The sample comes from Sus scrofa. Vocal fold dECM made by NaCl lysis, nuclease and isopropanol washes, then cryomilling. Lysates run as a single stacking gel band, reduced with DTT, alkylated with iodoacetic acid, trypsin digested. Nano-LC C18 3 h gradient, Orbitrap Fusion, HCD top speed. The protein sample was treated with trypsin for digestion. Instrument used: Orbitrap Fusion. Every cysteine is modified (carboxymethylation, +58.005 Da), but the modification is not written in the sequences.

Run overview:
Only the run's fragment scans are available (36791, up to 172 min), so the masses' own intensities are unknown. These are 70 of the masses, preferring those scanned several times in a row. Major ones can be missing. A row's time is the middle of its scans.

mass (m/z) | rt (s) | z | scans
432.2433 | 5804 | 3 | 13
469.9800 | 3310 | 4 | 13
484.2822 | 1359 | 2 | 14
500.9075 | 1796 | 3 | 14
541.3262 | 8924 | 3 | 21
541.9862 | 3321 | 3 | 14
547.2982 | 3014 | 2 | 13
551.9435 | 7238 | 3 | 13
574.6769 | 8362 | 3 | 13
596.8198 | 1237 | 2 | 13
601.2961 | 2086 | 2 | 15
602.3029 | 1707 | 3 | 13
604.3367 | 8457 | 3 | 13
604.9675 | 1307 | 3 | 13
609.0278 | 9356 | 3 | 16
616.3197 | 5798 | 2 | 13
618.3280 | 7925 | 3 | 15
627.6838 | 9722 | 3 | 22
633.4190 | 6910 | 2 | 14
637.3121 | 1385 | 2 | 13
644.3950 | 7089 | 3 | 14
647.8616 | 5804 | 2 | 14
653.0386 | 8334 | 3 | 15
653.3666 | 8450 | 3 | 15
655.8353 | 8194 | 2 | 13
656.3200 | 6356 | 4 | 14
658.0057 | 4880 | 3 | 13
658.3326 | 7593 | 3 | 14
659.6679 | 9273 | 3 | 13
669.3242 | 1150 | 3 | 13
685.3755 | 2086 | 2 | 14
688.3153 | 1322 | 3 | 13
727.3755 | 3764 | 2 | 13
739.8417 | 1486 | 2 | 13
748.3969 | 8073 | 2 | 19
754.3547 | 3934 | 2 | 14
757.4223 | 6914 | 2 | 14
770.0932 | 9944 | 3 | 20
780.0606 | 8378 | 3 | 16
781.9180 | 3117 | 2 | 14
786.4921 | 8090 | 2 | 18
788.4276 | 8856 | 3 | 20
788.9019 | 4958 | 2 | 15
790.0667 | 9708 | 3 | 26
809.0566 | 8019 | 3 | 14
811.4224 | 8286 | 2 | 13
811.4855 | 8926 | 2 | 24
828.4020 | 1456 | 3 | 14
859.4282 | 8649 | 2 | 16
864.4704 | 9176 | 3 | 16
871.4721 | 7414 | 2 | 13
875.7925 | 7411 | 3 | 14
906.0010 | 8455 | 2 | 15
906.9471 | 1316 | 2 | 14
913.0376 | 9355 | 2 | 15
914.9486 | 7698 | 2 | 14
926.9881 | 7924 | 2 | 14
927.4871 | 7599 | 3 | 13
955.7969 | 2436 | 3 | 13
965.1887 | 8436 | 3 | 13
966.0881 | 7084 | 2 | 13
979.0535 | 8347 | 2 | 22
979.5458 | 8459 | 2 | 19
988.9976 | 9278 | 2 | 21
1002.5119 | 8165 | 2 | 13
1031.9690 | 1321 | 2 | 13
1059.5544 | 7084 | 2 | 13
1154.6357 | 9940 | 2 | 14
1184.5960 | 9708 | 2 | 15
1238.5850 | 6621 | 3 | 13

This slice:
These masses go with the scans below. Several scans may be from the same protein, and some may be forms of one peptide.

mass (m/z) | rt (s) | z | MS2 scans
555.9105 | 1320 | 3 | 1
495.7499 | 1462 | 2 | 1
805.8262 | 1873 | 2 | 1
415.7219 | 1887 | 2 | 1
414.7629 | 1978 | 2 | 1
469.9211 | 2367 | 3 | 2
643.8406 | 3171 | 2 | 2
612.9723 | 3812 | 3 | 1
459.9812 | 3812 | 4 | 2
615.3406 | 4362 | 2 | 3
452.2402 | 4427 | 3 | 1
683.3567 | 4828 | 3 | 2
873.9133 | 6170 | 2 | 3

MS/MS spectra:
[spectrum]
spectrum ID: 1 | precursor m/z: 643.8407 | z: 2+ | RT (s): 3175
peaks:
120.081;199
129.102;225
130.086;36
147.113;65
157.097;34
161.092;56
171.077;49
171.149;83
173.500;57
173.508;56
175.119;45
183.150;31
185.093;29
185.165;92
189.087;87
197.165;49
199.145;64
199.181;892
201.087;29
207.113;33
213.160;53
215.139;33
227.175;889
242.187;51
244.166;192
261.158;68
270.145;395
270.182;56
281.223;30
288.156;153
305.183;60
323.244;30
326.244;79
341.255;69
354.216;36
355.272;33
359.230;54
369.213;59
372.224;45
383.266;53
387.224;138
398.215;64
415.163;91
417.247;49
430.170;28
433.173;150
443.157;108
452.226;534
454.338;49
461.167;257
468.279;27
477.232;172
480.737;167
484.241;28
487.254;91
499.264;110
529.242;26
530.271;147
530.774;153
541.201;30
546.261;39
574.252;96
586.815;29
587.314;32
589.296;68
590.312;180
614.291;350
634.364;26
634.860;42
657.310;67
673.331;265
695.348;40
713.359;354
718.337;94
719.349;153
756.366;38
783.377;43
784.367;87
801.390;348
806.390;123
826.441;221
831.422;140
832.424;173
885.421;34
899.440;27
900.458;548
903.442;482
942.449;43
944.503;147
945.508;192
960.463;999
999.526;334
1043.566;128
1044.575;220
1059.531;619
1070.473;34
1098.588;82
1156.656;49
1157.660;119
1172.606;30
Top candidate: TSVVVQWDQPK [secure, 99%]
Protein: Myomesin 2 (MYOM2, A0A8D1E6J6)
Peaks accounted for:
  147.113 y1
  244.166 y2
  372.224 y3
  487.254 y4
  673.331 y5
  801.390 y6
  900.458 y7
  999.526 y8
  1098.588 y9
  189.087 b2
  288.156 b3
  387.224 b4
  129.102 y1-H2O
  130.086 y1-NH3
  354.216 y3-H2O
  783.377 y6-H2O
  784.367 y6-NH3
  171.077 b2-H2O
  270.145 b3-H2O
  369.213 b4-H2O
  468.279 b5-H2O
  161.092 a2
  359.230 a4
  430.170 QWD internal
  529.242 VQWD internal
Probable co-eluting peptide: ILVGPSEIGDASK (2+, m/z 643.35): b2 227.175, y3 305.183, b3 326.244, b4 383.266, y5 477.232, y6 590.312, y8 806.390, y9 903.442, y10 960.463, y11 1059.531

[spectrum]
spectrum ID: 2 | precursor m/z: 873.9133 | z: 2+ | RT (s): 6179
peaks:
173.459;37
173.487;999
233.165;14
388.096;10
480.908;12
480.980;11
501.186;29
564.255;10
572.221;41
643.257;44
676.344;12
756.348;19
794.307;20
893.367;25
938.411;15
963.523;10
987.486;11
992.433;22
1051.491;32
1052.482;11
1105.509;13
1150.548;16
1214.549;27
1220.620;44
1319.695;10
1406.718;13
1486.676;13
Top candidate: LFSNAYLM[Oxidation]DLGGCIR [probable, 90%]
Protein: Aldehyde dehydrogenase 1A1 (A0A8D1TNV3)
Peaks accounted for:
  676.344 y6
  938.411 y8
  1051.491 y9
  1214.549 y10
  1486.676 y13
  987.486 y9-CH4SO
  233.165 a2

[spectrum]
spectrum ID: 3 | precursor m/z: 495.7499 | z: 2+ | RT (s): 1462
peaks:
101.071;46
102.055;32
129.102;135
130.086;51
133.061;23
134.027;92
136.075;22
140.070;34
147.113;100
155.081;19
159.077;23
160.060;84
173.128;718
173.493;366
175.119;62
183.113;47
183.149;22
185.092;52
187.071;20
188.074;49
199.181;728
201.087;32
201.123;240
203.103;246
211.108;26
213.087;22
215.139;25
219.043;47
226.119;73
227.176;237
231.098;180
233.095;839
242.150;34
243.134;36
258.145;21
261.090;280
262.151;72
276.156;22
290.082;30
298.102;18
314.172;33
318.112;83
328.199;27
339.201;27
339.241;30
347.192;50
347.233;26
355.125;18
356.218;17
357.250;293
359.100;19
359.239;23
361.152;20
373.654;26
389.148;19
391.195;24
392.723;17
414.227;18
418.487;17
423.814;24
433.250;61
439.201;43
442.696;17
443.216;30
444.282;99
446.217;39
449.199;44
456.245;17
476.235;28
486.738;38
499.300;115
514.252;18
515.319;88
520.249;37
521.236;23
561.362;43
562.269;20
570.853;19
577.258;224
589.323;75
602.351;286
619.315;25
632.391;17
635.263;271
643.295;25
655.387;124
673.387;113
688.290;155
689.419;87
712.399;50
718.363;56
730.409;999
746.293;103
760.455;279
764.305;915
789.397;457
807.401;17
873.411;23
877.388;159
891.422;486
Top candidate: VCGASASPLK [secure, 99%]
Protein: Myomesin 2 (MYOM2, A0A8D1E6J6)
Peaks accounted for:
  147.113 y1
  357.250 y3
  444.282 y4
  515.319 y5
  602.351 y6
  673.387 y7
  730.409 y8
  891.422 y9
  446.217 y9²⁺
  261.090 b2
  318.112 b3
  389.148 b4
  129.102 y1-H2O
  130.086 y1-NH3
  339.241 y3-H2O
  712.399 y8-H2O
  873.411 y9-H2O
  233.095 a2
  361.152 a4
  290.082 CGA internal
Probable co-eluting peptide: TVAELEAEK (2+, m/z 495.26): b2 201.123, y2 276.156, y3 347.192, y4 476.235, y5 589.323, y6 718.363, y7 789.397

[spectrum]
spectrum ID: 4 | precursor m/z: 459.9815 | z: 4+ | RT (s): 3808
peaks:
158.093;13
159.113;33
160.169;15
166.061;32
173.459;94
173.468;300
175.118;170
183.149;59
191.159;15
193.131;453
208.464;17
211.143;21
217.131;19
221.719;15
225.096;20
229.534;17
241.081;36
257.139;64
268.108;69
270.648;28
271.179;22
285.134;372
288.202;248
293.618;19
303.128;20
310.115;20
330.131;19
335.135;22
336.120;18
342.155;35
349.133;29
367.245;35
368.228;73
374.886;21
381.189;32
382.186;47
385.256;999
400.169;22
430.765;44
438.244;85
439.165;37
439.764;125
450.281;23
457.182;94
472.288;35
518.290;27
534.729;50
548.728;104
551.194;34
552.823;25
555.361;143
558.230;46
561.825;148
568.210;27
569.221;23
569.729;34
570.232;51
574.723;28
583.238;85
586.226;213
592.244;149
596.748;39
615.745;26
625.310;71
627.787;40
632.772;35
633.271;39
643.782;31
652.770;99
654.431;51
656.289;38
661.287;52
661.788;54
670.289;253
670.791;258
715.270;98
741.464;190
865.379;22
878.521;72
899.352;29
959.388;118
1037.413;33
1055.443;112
Top candidate: FHGDEEPFHSVGLPIR [secure, 99%]
Protein: Myomesin 2 (MYOM2, A0A8D1E6J6)
Peaks accounted for:
  175.118 y1
  288.202 y2
  385.256 y3
  193.131 y3²⁺
  555.361 y5
  654.431 y6
  741.464 y7
  878.521 y8
  439.764 y8²⁺
  561.825 y10²⁺
  374.886 y10³⁺
  285.134 b2
  342.155 b3
  457.182 b4
  586.226 b5
  293.618 b5²⁺
  715.270 b6
  959.388 b8
  548.728 b9²⁺
  592.244 b10²⁺
  670.289 b12²⁺
  158.093 y1-NH3
  271.179 y2-NH3
  367.245 y3-H2O
  368.228 y3-NH3
  552.823 y10-H2O²⁺
  568.210 b5-H2O
  349.133 b6-H2O²⁺
  583.238 b10-H2O²⁺
  632.772 b11-H2O²⁺
  661.287 b12-H2O²⁺
  257.139 a2
  558.230 a5
  183.149 LP-CO internal
  211.143 LP internal
  225.096 HS internal
  310.115 HGD internal
  381.189 HSVG internal
  382.186 PFH internal
  625.310 PFHSVG internal
  633.271 b11-H2O²⁺ M+1
  661.788 b12-H2O²⁺ M+1
  670.791 b12²⁺ M+1

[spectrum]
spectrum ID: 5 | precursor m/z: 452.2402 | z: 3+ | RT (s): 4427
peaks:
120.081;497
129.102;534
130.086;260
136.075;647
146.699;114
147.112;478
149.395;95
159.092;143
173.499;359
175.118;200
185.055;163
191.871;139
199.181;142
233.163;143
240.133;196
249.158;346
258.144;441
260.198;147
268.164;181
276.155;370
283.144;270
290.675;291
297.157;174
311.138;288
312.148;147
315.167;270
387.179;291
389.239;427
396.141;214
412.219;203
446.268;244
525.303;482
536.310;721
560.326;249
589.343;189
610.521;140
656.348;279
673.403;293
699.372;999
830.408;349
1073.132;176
Top candidate: GKEPLMYFIEK [secure, 99%]
Protein: Myomesin 2 (MYOM2, A0A8D1E6J6)
Peaks accounted for:
  147.112 y1
  276.155 y2
  389.239 y3
  536.310 y4
  699.372 y5
  830.408 y6
  315.167 b3
  412.219 b4
  525.303 b5
  656.348 b6
  129.102 y1-H2O
  130.086 y1-NH3
  258.144 y2-H2O
  297.157 b3-H2O
  283.144 YF-CO internal
  311.138 YF internal
  120.081 immonium F
  136.075 immonium Y

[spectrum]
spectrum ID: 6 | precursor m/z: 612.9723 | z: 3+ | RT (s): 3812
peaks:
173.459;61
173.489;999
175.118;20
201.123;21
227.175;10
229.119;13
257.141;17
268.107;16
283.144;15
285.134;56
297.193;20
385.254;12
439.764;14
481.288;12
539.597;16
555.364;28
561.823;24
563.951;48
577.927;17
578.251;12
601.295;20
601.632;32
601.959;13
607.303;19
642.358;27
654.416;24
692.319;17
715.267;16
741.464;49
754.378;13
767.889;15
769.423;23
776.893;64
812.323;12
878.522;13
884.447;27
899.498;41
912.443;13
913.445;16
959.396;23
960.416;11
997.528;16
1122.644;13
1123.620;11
The same neutral mass as scan 4, at another charge and at about the same time. Recurring here: that scan's b8, y1, y3, y5, y7, y8, y8²⁺ and y10²⁺.
Top candidate: FHGDEEPFHSVGLPIR [secure, 99%]
Protein: Myomesin 2 (MYOM2, A0A8D1E6J6)
Peaks accounted for:
  175.118 y1
  385.254 y3
  555.364 y5
  741.464 y7
  878.522 y8
  439.764 y8²⁺
  1122.644 y10
  561.823 y10²⁺
  776.893 y14²⁺
  563.951 y15³⁺
  285.134 b2
  715.267 b6
  812.323 b7
  959.396 b8
  767.889 y14-H2O²⁺
  257.141 a2
  607.303 prec-NH3³⁺

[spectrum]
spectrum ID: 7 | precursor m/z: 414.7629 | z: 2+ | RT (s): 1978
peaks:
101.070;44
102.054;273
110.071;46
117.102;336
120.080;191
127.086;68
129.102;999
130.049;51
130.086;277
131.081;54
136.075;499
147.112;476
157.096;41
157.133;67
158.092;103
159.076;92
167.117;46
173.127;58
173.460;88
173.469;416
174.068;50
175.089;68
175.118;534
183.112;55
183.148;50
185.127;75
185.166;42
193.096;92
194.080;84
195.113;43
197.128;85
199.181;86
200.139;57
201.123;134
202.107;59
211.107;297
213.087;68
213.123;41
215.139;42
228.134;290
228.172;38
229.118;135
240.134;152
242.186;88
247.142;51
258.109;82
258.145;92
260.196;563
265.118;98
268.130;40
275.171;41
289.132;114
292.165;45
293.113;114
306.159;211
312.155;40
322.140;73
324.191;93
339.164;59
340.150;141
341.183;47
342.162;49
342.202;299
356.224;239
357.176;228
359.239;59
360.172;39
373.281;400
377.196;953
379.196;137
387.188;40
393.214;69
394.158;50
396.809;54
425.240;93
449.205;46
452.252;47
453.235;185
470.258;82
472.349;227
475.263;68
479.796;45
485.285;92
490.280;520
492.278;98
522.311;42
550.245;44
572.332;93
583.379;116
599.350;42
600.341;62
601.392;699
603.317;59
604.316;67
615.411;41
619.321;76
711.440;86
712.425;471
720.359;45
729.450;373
Top candidate: VQEVLLK [probable, 95%]
Protein: Hypoxia up-regulated protein 1 (HYOU1, A0A8D1FU70)
Peaks accounted for:
  147.112 y1
  260.196 y2
  373.281 y3
  472.349 y4
  601.392 y5
  729.450 y6
  228.134 b2
  357.176 b3
  129.102 y1-H2O
  130.086 y1-NH3
  242.186 y2-H2O
  583.379 y5-H2O
  711.440 y6-H2O
  712.425 y6-NH3
  356.224 y6-H2O²⁺
  211.107 b2-NH3
  339.164 b3-H2O
  340.150 b3-NH3
  200.139 a2
  324.191 EVL-H2O internal
  342.202 EVL internal
  470.258 QEVL internal
  101.070 immonium Q
  102.054 immonium E

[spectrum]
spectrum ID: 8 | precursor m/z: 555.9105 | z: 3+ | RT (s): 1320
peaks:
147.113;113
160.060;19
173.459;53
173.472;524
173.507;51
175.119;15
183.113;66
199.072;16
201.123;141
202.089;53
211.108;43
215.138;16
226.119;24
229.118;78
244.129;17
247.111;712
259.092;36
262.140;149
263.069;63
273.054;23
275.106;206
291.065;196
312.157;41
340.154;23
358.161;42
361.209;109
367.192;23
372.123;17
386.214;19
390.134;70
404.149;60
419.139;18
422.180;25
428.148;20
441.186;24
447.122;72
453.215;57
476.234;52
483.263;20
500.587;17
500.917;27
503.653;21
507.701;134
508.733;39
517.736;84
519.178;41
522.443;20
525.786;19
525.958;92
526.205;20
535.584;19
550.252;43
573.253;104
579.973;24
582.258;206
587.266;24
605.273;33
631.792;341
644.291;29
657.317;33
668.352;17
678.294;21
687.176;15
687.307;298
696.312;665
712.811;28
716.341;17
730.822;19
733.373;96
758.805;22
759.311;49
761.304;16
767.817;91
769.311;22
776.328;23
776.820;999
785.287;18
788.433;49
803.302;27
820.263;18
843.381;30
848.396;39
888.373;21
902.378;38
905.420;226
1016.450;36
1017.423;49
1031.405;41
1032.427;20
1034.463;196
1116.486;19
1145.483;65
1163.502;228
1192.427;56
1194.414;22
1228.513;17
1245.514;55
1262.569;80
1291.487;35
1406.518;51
Top candidate: LCEVEEGDKEDVDK [secure, 99%]
Protein: Aldehyde dehydrogenase 1A1 (A0A8D1TNV3)
Peaks accounted for:
  147.113 y1
  262.140 y2
  361.209 y3
  476.234 y4
  605.273 y5
  733.373 y6
  367.192 y6²⁺
  848.396 y7
  905.420 y8
  453.215 y8²⁺
  1034.463 y9
  517.736 y9²⁺
  1163.502 y10
  582.258 y10²⁺
  1262.569 y11
  631.792 y11²⁺
  696.312 y12²⁺
  776.820 y13²⁺
  275.106 b2
  404.149 b3
  761.304 b6
  244.129 y2-H2O
  587.266 y5-H2O
  716.341 y6-NH3
  1016.450 y9-H2O
  508.733 y9-H2O²⁺
  573.253 y10-H2O²⁺
  687.307 y12-H2O²⁺
  767.817 y13-H2O²⁺
  247.111 a2
  201.123 EV-CO internal
  211.108 EV-H2O internal
  229.118 EV internal
  259.092 EE internal
  263.069 CE-CO internal
  273.054 CE-H2O internal
  291.065 CE internal
  358.161 EVE internal
  372.123 CEV-H2O internal
  390.134 CEV internal
  519.178 CEVE internal

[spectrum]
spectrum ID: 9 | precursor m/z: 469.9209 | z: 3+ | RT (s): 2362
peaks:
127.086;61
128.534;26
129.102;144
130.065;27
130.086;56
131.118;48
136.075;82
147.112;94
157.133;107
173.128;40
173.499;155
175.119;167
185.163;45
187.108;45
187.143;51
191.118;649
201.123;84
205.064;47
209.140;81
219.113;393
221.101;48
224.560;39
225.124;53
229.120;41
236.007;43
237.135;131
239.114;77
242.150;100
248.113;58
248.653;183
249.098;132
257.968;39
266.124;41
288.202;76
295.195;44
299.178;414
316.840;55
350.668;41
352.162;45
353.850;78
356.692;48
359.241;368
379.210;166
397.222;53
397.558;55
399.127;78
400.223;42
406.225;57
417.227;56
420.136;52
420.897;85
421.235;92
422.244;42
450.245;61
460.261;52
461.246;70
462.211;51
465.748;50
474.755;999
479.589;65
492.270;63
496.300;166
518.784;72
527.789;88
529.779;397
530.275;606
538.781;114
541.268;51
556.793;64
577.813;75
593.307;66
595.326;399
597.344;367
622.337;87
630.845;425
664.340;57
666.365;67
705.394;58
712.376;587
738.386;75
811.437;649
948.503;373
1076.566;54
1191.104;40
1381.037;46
Top candidate: FALQHVDTHALR [secure, 99%]
Protein: Myomesin 2 (MYOM2, A0A8D1E6J6)
Peaks accounted for:
  175.119 y1
  288.202 y2
  359.241 y3
  496.300 y4
  248.653 y4²⁺
  597.344 y5
  299.178 y5²⁺
  712.376 y6
  356.692 y6²⁺
  811.437 y7
  406.225 y7²⁺
  948.503 y8
  474.755 y8²⁺
  1076.566 y9
  538.781 y9²⁺
  595.326 y10²⁺
  630.845 y11²⁺
  420.897 y11³⁺
  219.113 b2
  460.261 b4
  397.222 y7-H2O²⁺
  465.748 y8-H2O²⁺
  529.779 y9-H2O²⁺
  530.275 y9-NH3²⁺
  622.337 y11-NH3²⁺
  191.118 a2
  209.140 HV-CO internal
  237.135 HV internal
  239.114 TH internal
  242.150 LQ internal
  266.124 QH internal
  352.162 HVD internal
  379.210 LQH internal
  450.245 ALQH internal
  421.235 y11³⁺ M+1

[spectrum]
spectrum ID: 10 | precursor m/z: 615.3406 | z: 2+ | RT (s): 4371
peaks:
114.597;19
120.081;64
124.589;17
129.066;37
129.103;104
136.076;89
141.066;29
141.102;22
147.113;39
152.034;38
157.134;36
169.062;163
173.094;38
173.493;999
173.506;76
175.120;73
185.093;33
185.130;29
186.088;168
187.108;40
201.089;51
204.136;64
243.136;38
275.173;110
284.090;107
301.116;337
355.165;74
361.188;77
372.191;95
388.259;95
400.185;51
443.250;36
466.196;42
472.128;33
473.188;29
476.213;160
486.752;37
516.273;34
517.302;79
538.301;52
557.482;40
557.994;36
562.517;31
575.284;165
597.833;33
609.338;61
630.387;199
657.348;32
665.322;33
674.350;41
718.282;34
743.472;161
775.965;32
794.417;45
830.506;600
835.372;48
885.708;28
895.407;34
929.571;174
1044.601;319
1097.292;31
Top candidate: GQDVSILEIAGK [secure, 99%]
Protein: Myomesin 2 (MYOM2, A0A8D1E6J6)
Peaks accounted for:
  147.113 y1
  204.136 y2
  275.173 y3
  388.259 y4
  517.302 y5
  630.387 y6
  743.472 y7
  830.506 y8
  929.571 y9
  1044.601 y10
  186.088 b2
  301.116 b3
  400.185 b4
  129.103 y1-H2O
  187.108 y2-NH3
  169.062 b2-NH3
  284.090 b3-NH3
  372.191 a4
  129.066 AG internal
  157.134 IA-CO internal
  185.130 IA internal
  243.136 LE internal
  443.250 SILE internal

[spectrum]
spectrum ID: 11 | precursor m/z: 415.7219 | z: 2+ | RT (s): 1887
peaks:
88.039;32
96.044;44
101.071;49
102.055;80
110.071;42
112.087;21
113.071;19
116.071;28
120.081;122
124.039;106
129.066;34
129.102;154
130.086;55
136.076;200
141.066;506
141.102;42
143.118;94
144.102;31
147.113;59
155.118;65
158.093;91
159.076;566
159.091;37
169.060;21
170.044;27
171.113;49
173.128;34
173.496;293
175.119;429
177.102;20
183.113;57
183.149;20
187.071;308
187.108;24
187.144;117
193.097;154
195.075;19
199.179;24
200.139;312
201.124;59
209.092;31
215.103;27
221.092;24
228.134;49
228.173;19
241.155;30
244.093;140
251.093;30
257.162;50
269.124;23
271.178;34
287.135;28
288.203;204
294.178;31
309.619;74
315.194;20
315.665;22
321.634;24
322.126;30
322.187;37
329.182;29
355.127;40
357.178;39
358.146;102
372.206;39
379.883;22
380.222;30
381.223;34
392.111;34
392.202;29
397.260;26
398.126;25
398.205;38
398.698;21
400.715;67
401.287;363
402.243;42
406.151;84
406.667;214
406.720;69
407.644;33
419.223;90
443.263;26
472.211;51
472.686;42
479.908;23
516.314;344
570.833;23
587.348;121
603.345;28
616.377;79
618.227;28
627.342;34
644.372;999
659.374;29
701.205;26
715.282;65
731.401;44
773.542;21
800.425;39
Top candidate: GEGADLLR [secure, 99%]
Protein: Caveolae associated protein 1 (A0A8D1CV09)
Peaks accounted for:
  175.119 y1
  288.203 y2
  401.287 y3
  516.314 y4
  587.348 y5
  294.178 y5²⁺
  644.372 y6
  187.071 b2
  244.093 b3
  158.093 y1-NH3
  271.178 y2-NH3
  627.342 y6-NH3
  169.060 b2-H2O
  159.076 a2
  406.720 prec-H2O²⁺
  101.071 GA-CO internal
  129.066 GA internal
  357.178 GADL internal
  88.039 immonium D
  102.055 immonium E
  112.087 immonium R-NH3

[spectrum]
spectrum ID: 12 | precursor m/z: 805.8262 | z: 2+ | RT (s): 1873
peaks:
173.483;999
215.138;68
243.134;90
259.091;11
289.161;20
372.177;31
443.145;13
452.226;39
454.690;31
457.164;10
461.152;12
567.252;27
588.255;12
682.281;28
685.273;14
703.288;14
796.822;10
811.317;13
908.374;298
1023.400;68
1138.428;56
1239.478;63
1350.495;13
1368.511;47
Top candidate: LEETDDPEDDYGGR [secure, 99%]
Protein: Calpain-1 catalytic subunit (CAPN1, P35750)
Peaks accounted for:
  289.161 y3
  452.226 y4
  567.252 y5
  682.281 y6
  811.317 y7
  908.374 y8
  454.690 y8²⁺
  1023.400 y9
  1138.428 y10
  1239.478 y11
  1368.511 y12
  243.134 b2
  372.177 b3
  588.255 b5
  703.288 b6
  1350.495 y12-H2O
  685.273 b6-H2O
  215.138 a2
  796.822 prec-H2O²⁺
  259.091 EE internal
  461.152 ETDD internal

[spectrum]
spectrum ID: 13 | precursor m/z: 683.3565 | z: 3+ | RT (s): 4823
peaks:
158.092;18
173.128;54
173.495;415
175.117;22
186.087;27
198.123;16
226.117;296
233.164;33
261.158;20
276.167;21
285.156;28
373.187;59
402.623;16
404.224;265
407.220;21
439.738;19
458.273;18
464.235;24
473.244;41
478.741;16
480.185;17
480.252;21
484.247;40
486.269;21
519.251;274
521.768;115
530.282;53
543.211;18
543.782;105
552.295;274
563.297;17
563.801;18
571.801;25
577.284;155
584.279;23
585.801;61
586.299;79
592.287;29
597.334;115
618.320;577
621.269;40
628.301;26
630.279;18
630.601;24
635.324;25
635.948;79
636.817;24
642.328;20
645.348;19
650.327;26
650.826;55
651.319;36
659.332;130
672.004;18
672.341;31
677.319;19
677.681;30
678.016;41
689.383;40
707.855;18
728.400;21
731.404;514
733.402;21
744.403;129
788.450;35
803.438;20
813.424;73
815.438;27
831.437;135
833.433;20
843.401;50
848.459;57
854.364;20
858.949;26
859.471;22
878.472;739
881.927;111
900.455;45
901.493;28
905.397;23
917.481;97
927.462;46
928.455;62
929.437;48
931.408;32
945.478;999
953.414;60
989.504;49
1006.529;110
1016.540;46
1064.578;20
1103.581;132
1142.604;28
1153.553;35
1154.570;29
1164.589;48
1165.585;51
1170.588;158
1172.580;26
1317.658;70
Top candidate: RPTELFSNPQFIVDGATR [secure, 99%]
Protein: Calpain-1 catalytic subunit (CAPN1, P35750)
Peaks accounted for:
  175.117 y1
  276.167 y2
  404.224 y4
  519.251 y5
  618.320 y6
  731.404 y7
  878.472 y8
  439.738 y8²⁺
  1006.529 y9
  1103.581 y10
  552.295 y10²⁺
  484.247 b4
  597.334 b5
  744.403 b6
  831.437 b7
  945.478 b8
  473.244 b8²⁺
  521.768 b9²⁺
  1170.588 b10
  585.801 b10²⁺
  1317.658 b11
  659.332 b11²⁺
  158.092 y1-NH3
  989.504 y9-NH3
  543.782 y10-NH3²⁺
  813.424 b7-H2O
  407.220 b7-H2O²⁺
  927.462 b8-H2O
  928.455 b8-NH3
  464.235 b8-H2O²⁺
  1153.553 b10-NH3
  577.284 b10-NH3²⁺
  650.327 b11-H2O²⁺
  803.438 a7
  917.481 a8
  677.681 prec-NH3³⁺
  198.123 PQ-CO internal
  226.117 PQ internal
  233.164 LF-CO internal
  261.158 LF internal
  373.187 PQF internal
  486.269 PQFI internal
  586.299 b10²⁺ M+1
  678.016 prec-NH3³⁺ M+1

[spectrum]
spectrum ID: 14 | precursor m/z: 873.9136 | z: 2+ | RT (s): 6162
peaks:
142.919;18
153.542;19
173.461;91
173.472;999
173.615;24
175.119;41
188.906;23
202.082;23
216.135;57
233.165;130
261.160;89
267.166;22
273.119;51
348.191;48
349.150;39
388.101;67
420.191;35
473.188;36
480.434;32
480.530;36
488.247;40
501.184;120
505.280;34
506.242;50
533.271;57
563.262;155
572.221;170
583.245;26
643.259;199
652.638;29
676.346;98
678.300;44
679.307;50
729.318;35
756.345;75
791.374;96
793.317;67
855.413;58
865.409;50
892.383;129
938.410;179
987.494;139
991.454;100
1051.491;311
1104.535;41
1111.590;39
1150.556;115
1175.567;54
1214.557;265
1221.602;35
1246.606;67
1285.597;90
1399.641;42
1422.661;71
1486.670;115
The same precursor as scan 2 and at about the same time. Shared peaks include that scan's y6, y8, y9, y10 and y13.
Top candidate: LFSNAYLM[Oxidation]DLGGCIR [secure, 99%]
Protein: Aldehyde dehydrogenase 1A1 (A0A8D1TNV3)
Peaks accounted for:
  175.119 y1
  506.242 y4
  563.262 y5
  676.346 y6
  791.374 y7
  938.410 y8
  1051.491 y9
  1214.557 y10
  1285.597 y11
  1399.641 y12
  1486.670 y13
  261.160 b2
  348.191 b3
  533.271 b5
  987.494 y9-CH4SO
  1150.556 y10-CH4SO
  1221.602 y11-CH4SO
  679.307 b6-NH3
  233.165 a2
  505.280 a5
  865.409 prec-NH3²⁺
  273.119 SNA internal
  349.150 FSN internal
  420.191 FSNA internal

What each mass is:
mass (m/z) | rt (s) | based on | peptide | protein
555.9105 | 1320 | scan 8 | LCEVEEGDKEDVDK | Aldehyde dehydrogenase 1A1 (A0A8D1TNV3)
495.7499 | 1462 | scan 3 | VCGASASPLK | MYOM2
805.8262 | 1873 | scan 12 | LEETDDPEDDYGGR | CAPN1
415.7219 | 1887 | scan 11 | GEGADLLR | Caveolae associated protein 1 (A0A8D1CV09)
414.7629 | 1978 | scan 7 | VQEVLLK | HYOU1
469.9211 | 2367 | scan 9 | FALQHVDTHALR | MYOM2
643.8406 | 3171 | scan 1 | TSVVVQWDQPK | MYOM2
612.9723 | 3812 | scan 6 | FHGDEEPFHSVGLPIR | MYOM2
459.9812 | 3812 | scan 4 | FHGDEEPFHSVGLPIR | MYOM2
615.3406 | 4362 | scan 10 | GQDVSILEIAGK | MYOM2
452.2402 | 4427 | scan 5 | GKEPLMYFIEK | MYOM2
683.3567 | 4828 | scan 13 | RPTELFSNPQFIVDGATR | CAPN1
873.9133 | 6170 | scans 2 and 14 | LFSNAYLM[Oxidation]DLGGCIR | Aldehyde dehydrogenase 1A1 (A0A8D1TNV3)

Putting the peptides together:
- Scans 1, 3, 4, 5, 6, 9 and 10: 6 peptides of Myomesin 2 (MYOM2, A0A8D1E6J6). These scans cover residues 143-154, 271-286, 560-570, 648-658, 1229-1240 and 1252-1261 of its 1484 residues.
- Scans 2, 8 and 14: 2 peptides of Aldehyde dehydrogenase 1A1 (A0A8D1TNV3). These scans cover residues 55-68 and 120-134 of its 507 residues.
- Scans 12 and 13: 2 peptides of Calpain-1 catalytic subunit (CAPN1, P35750). These scans cover residues 87-104 and 401-414 of its 714 residues.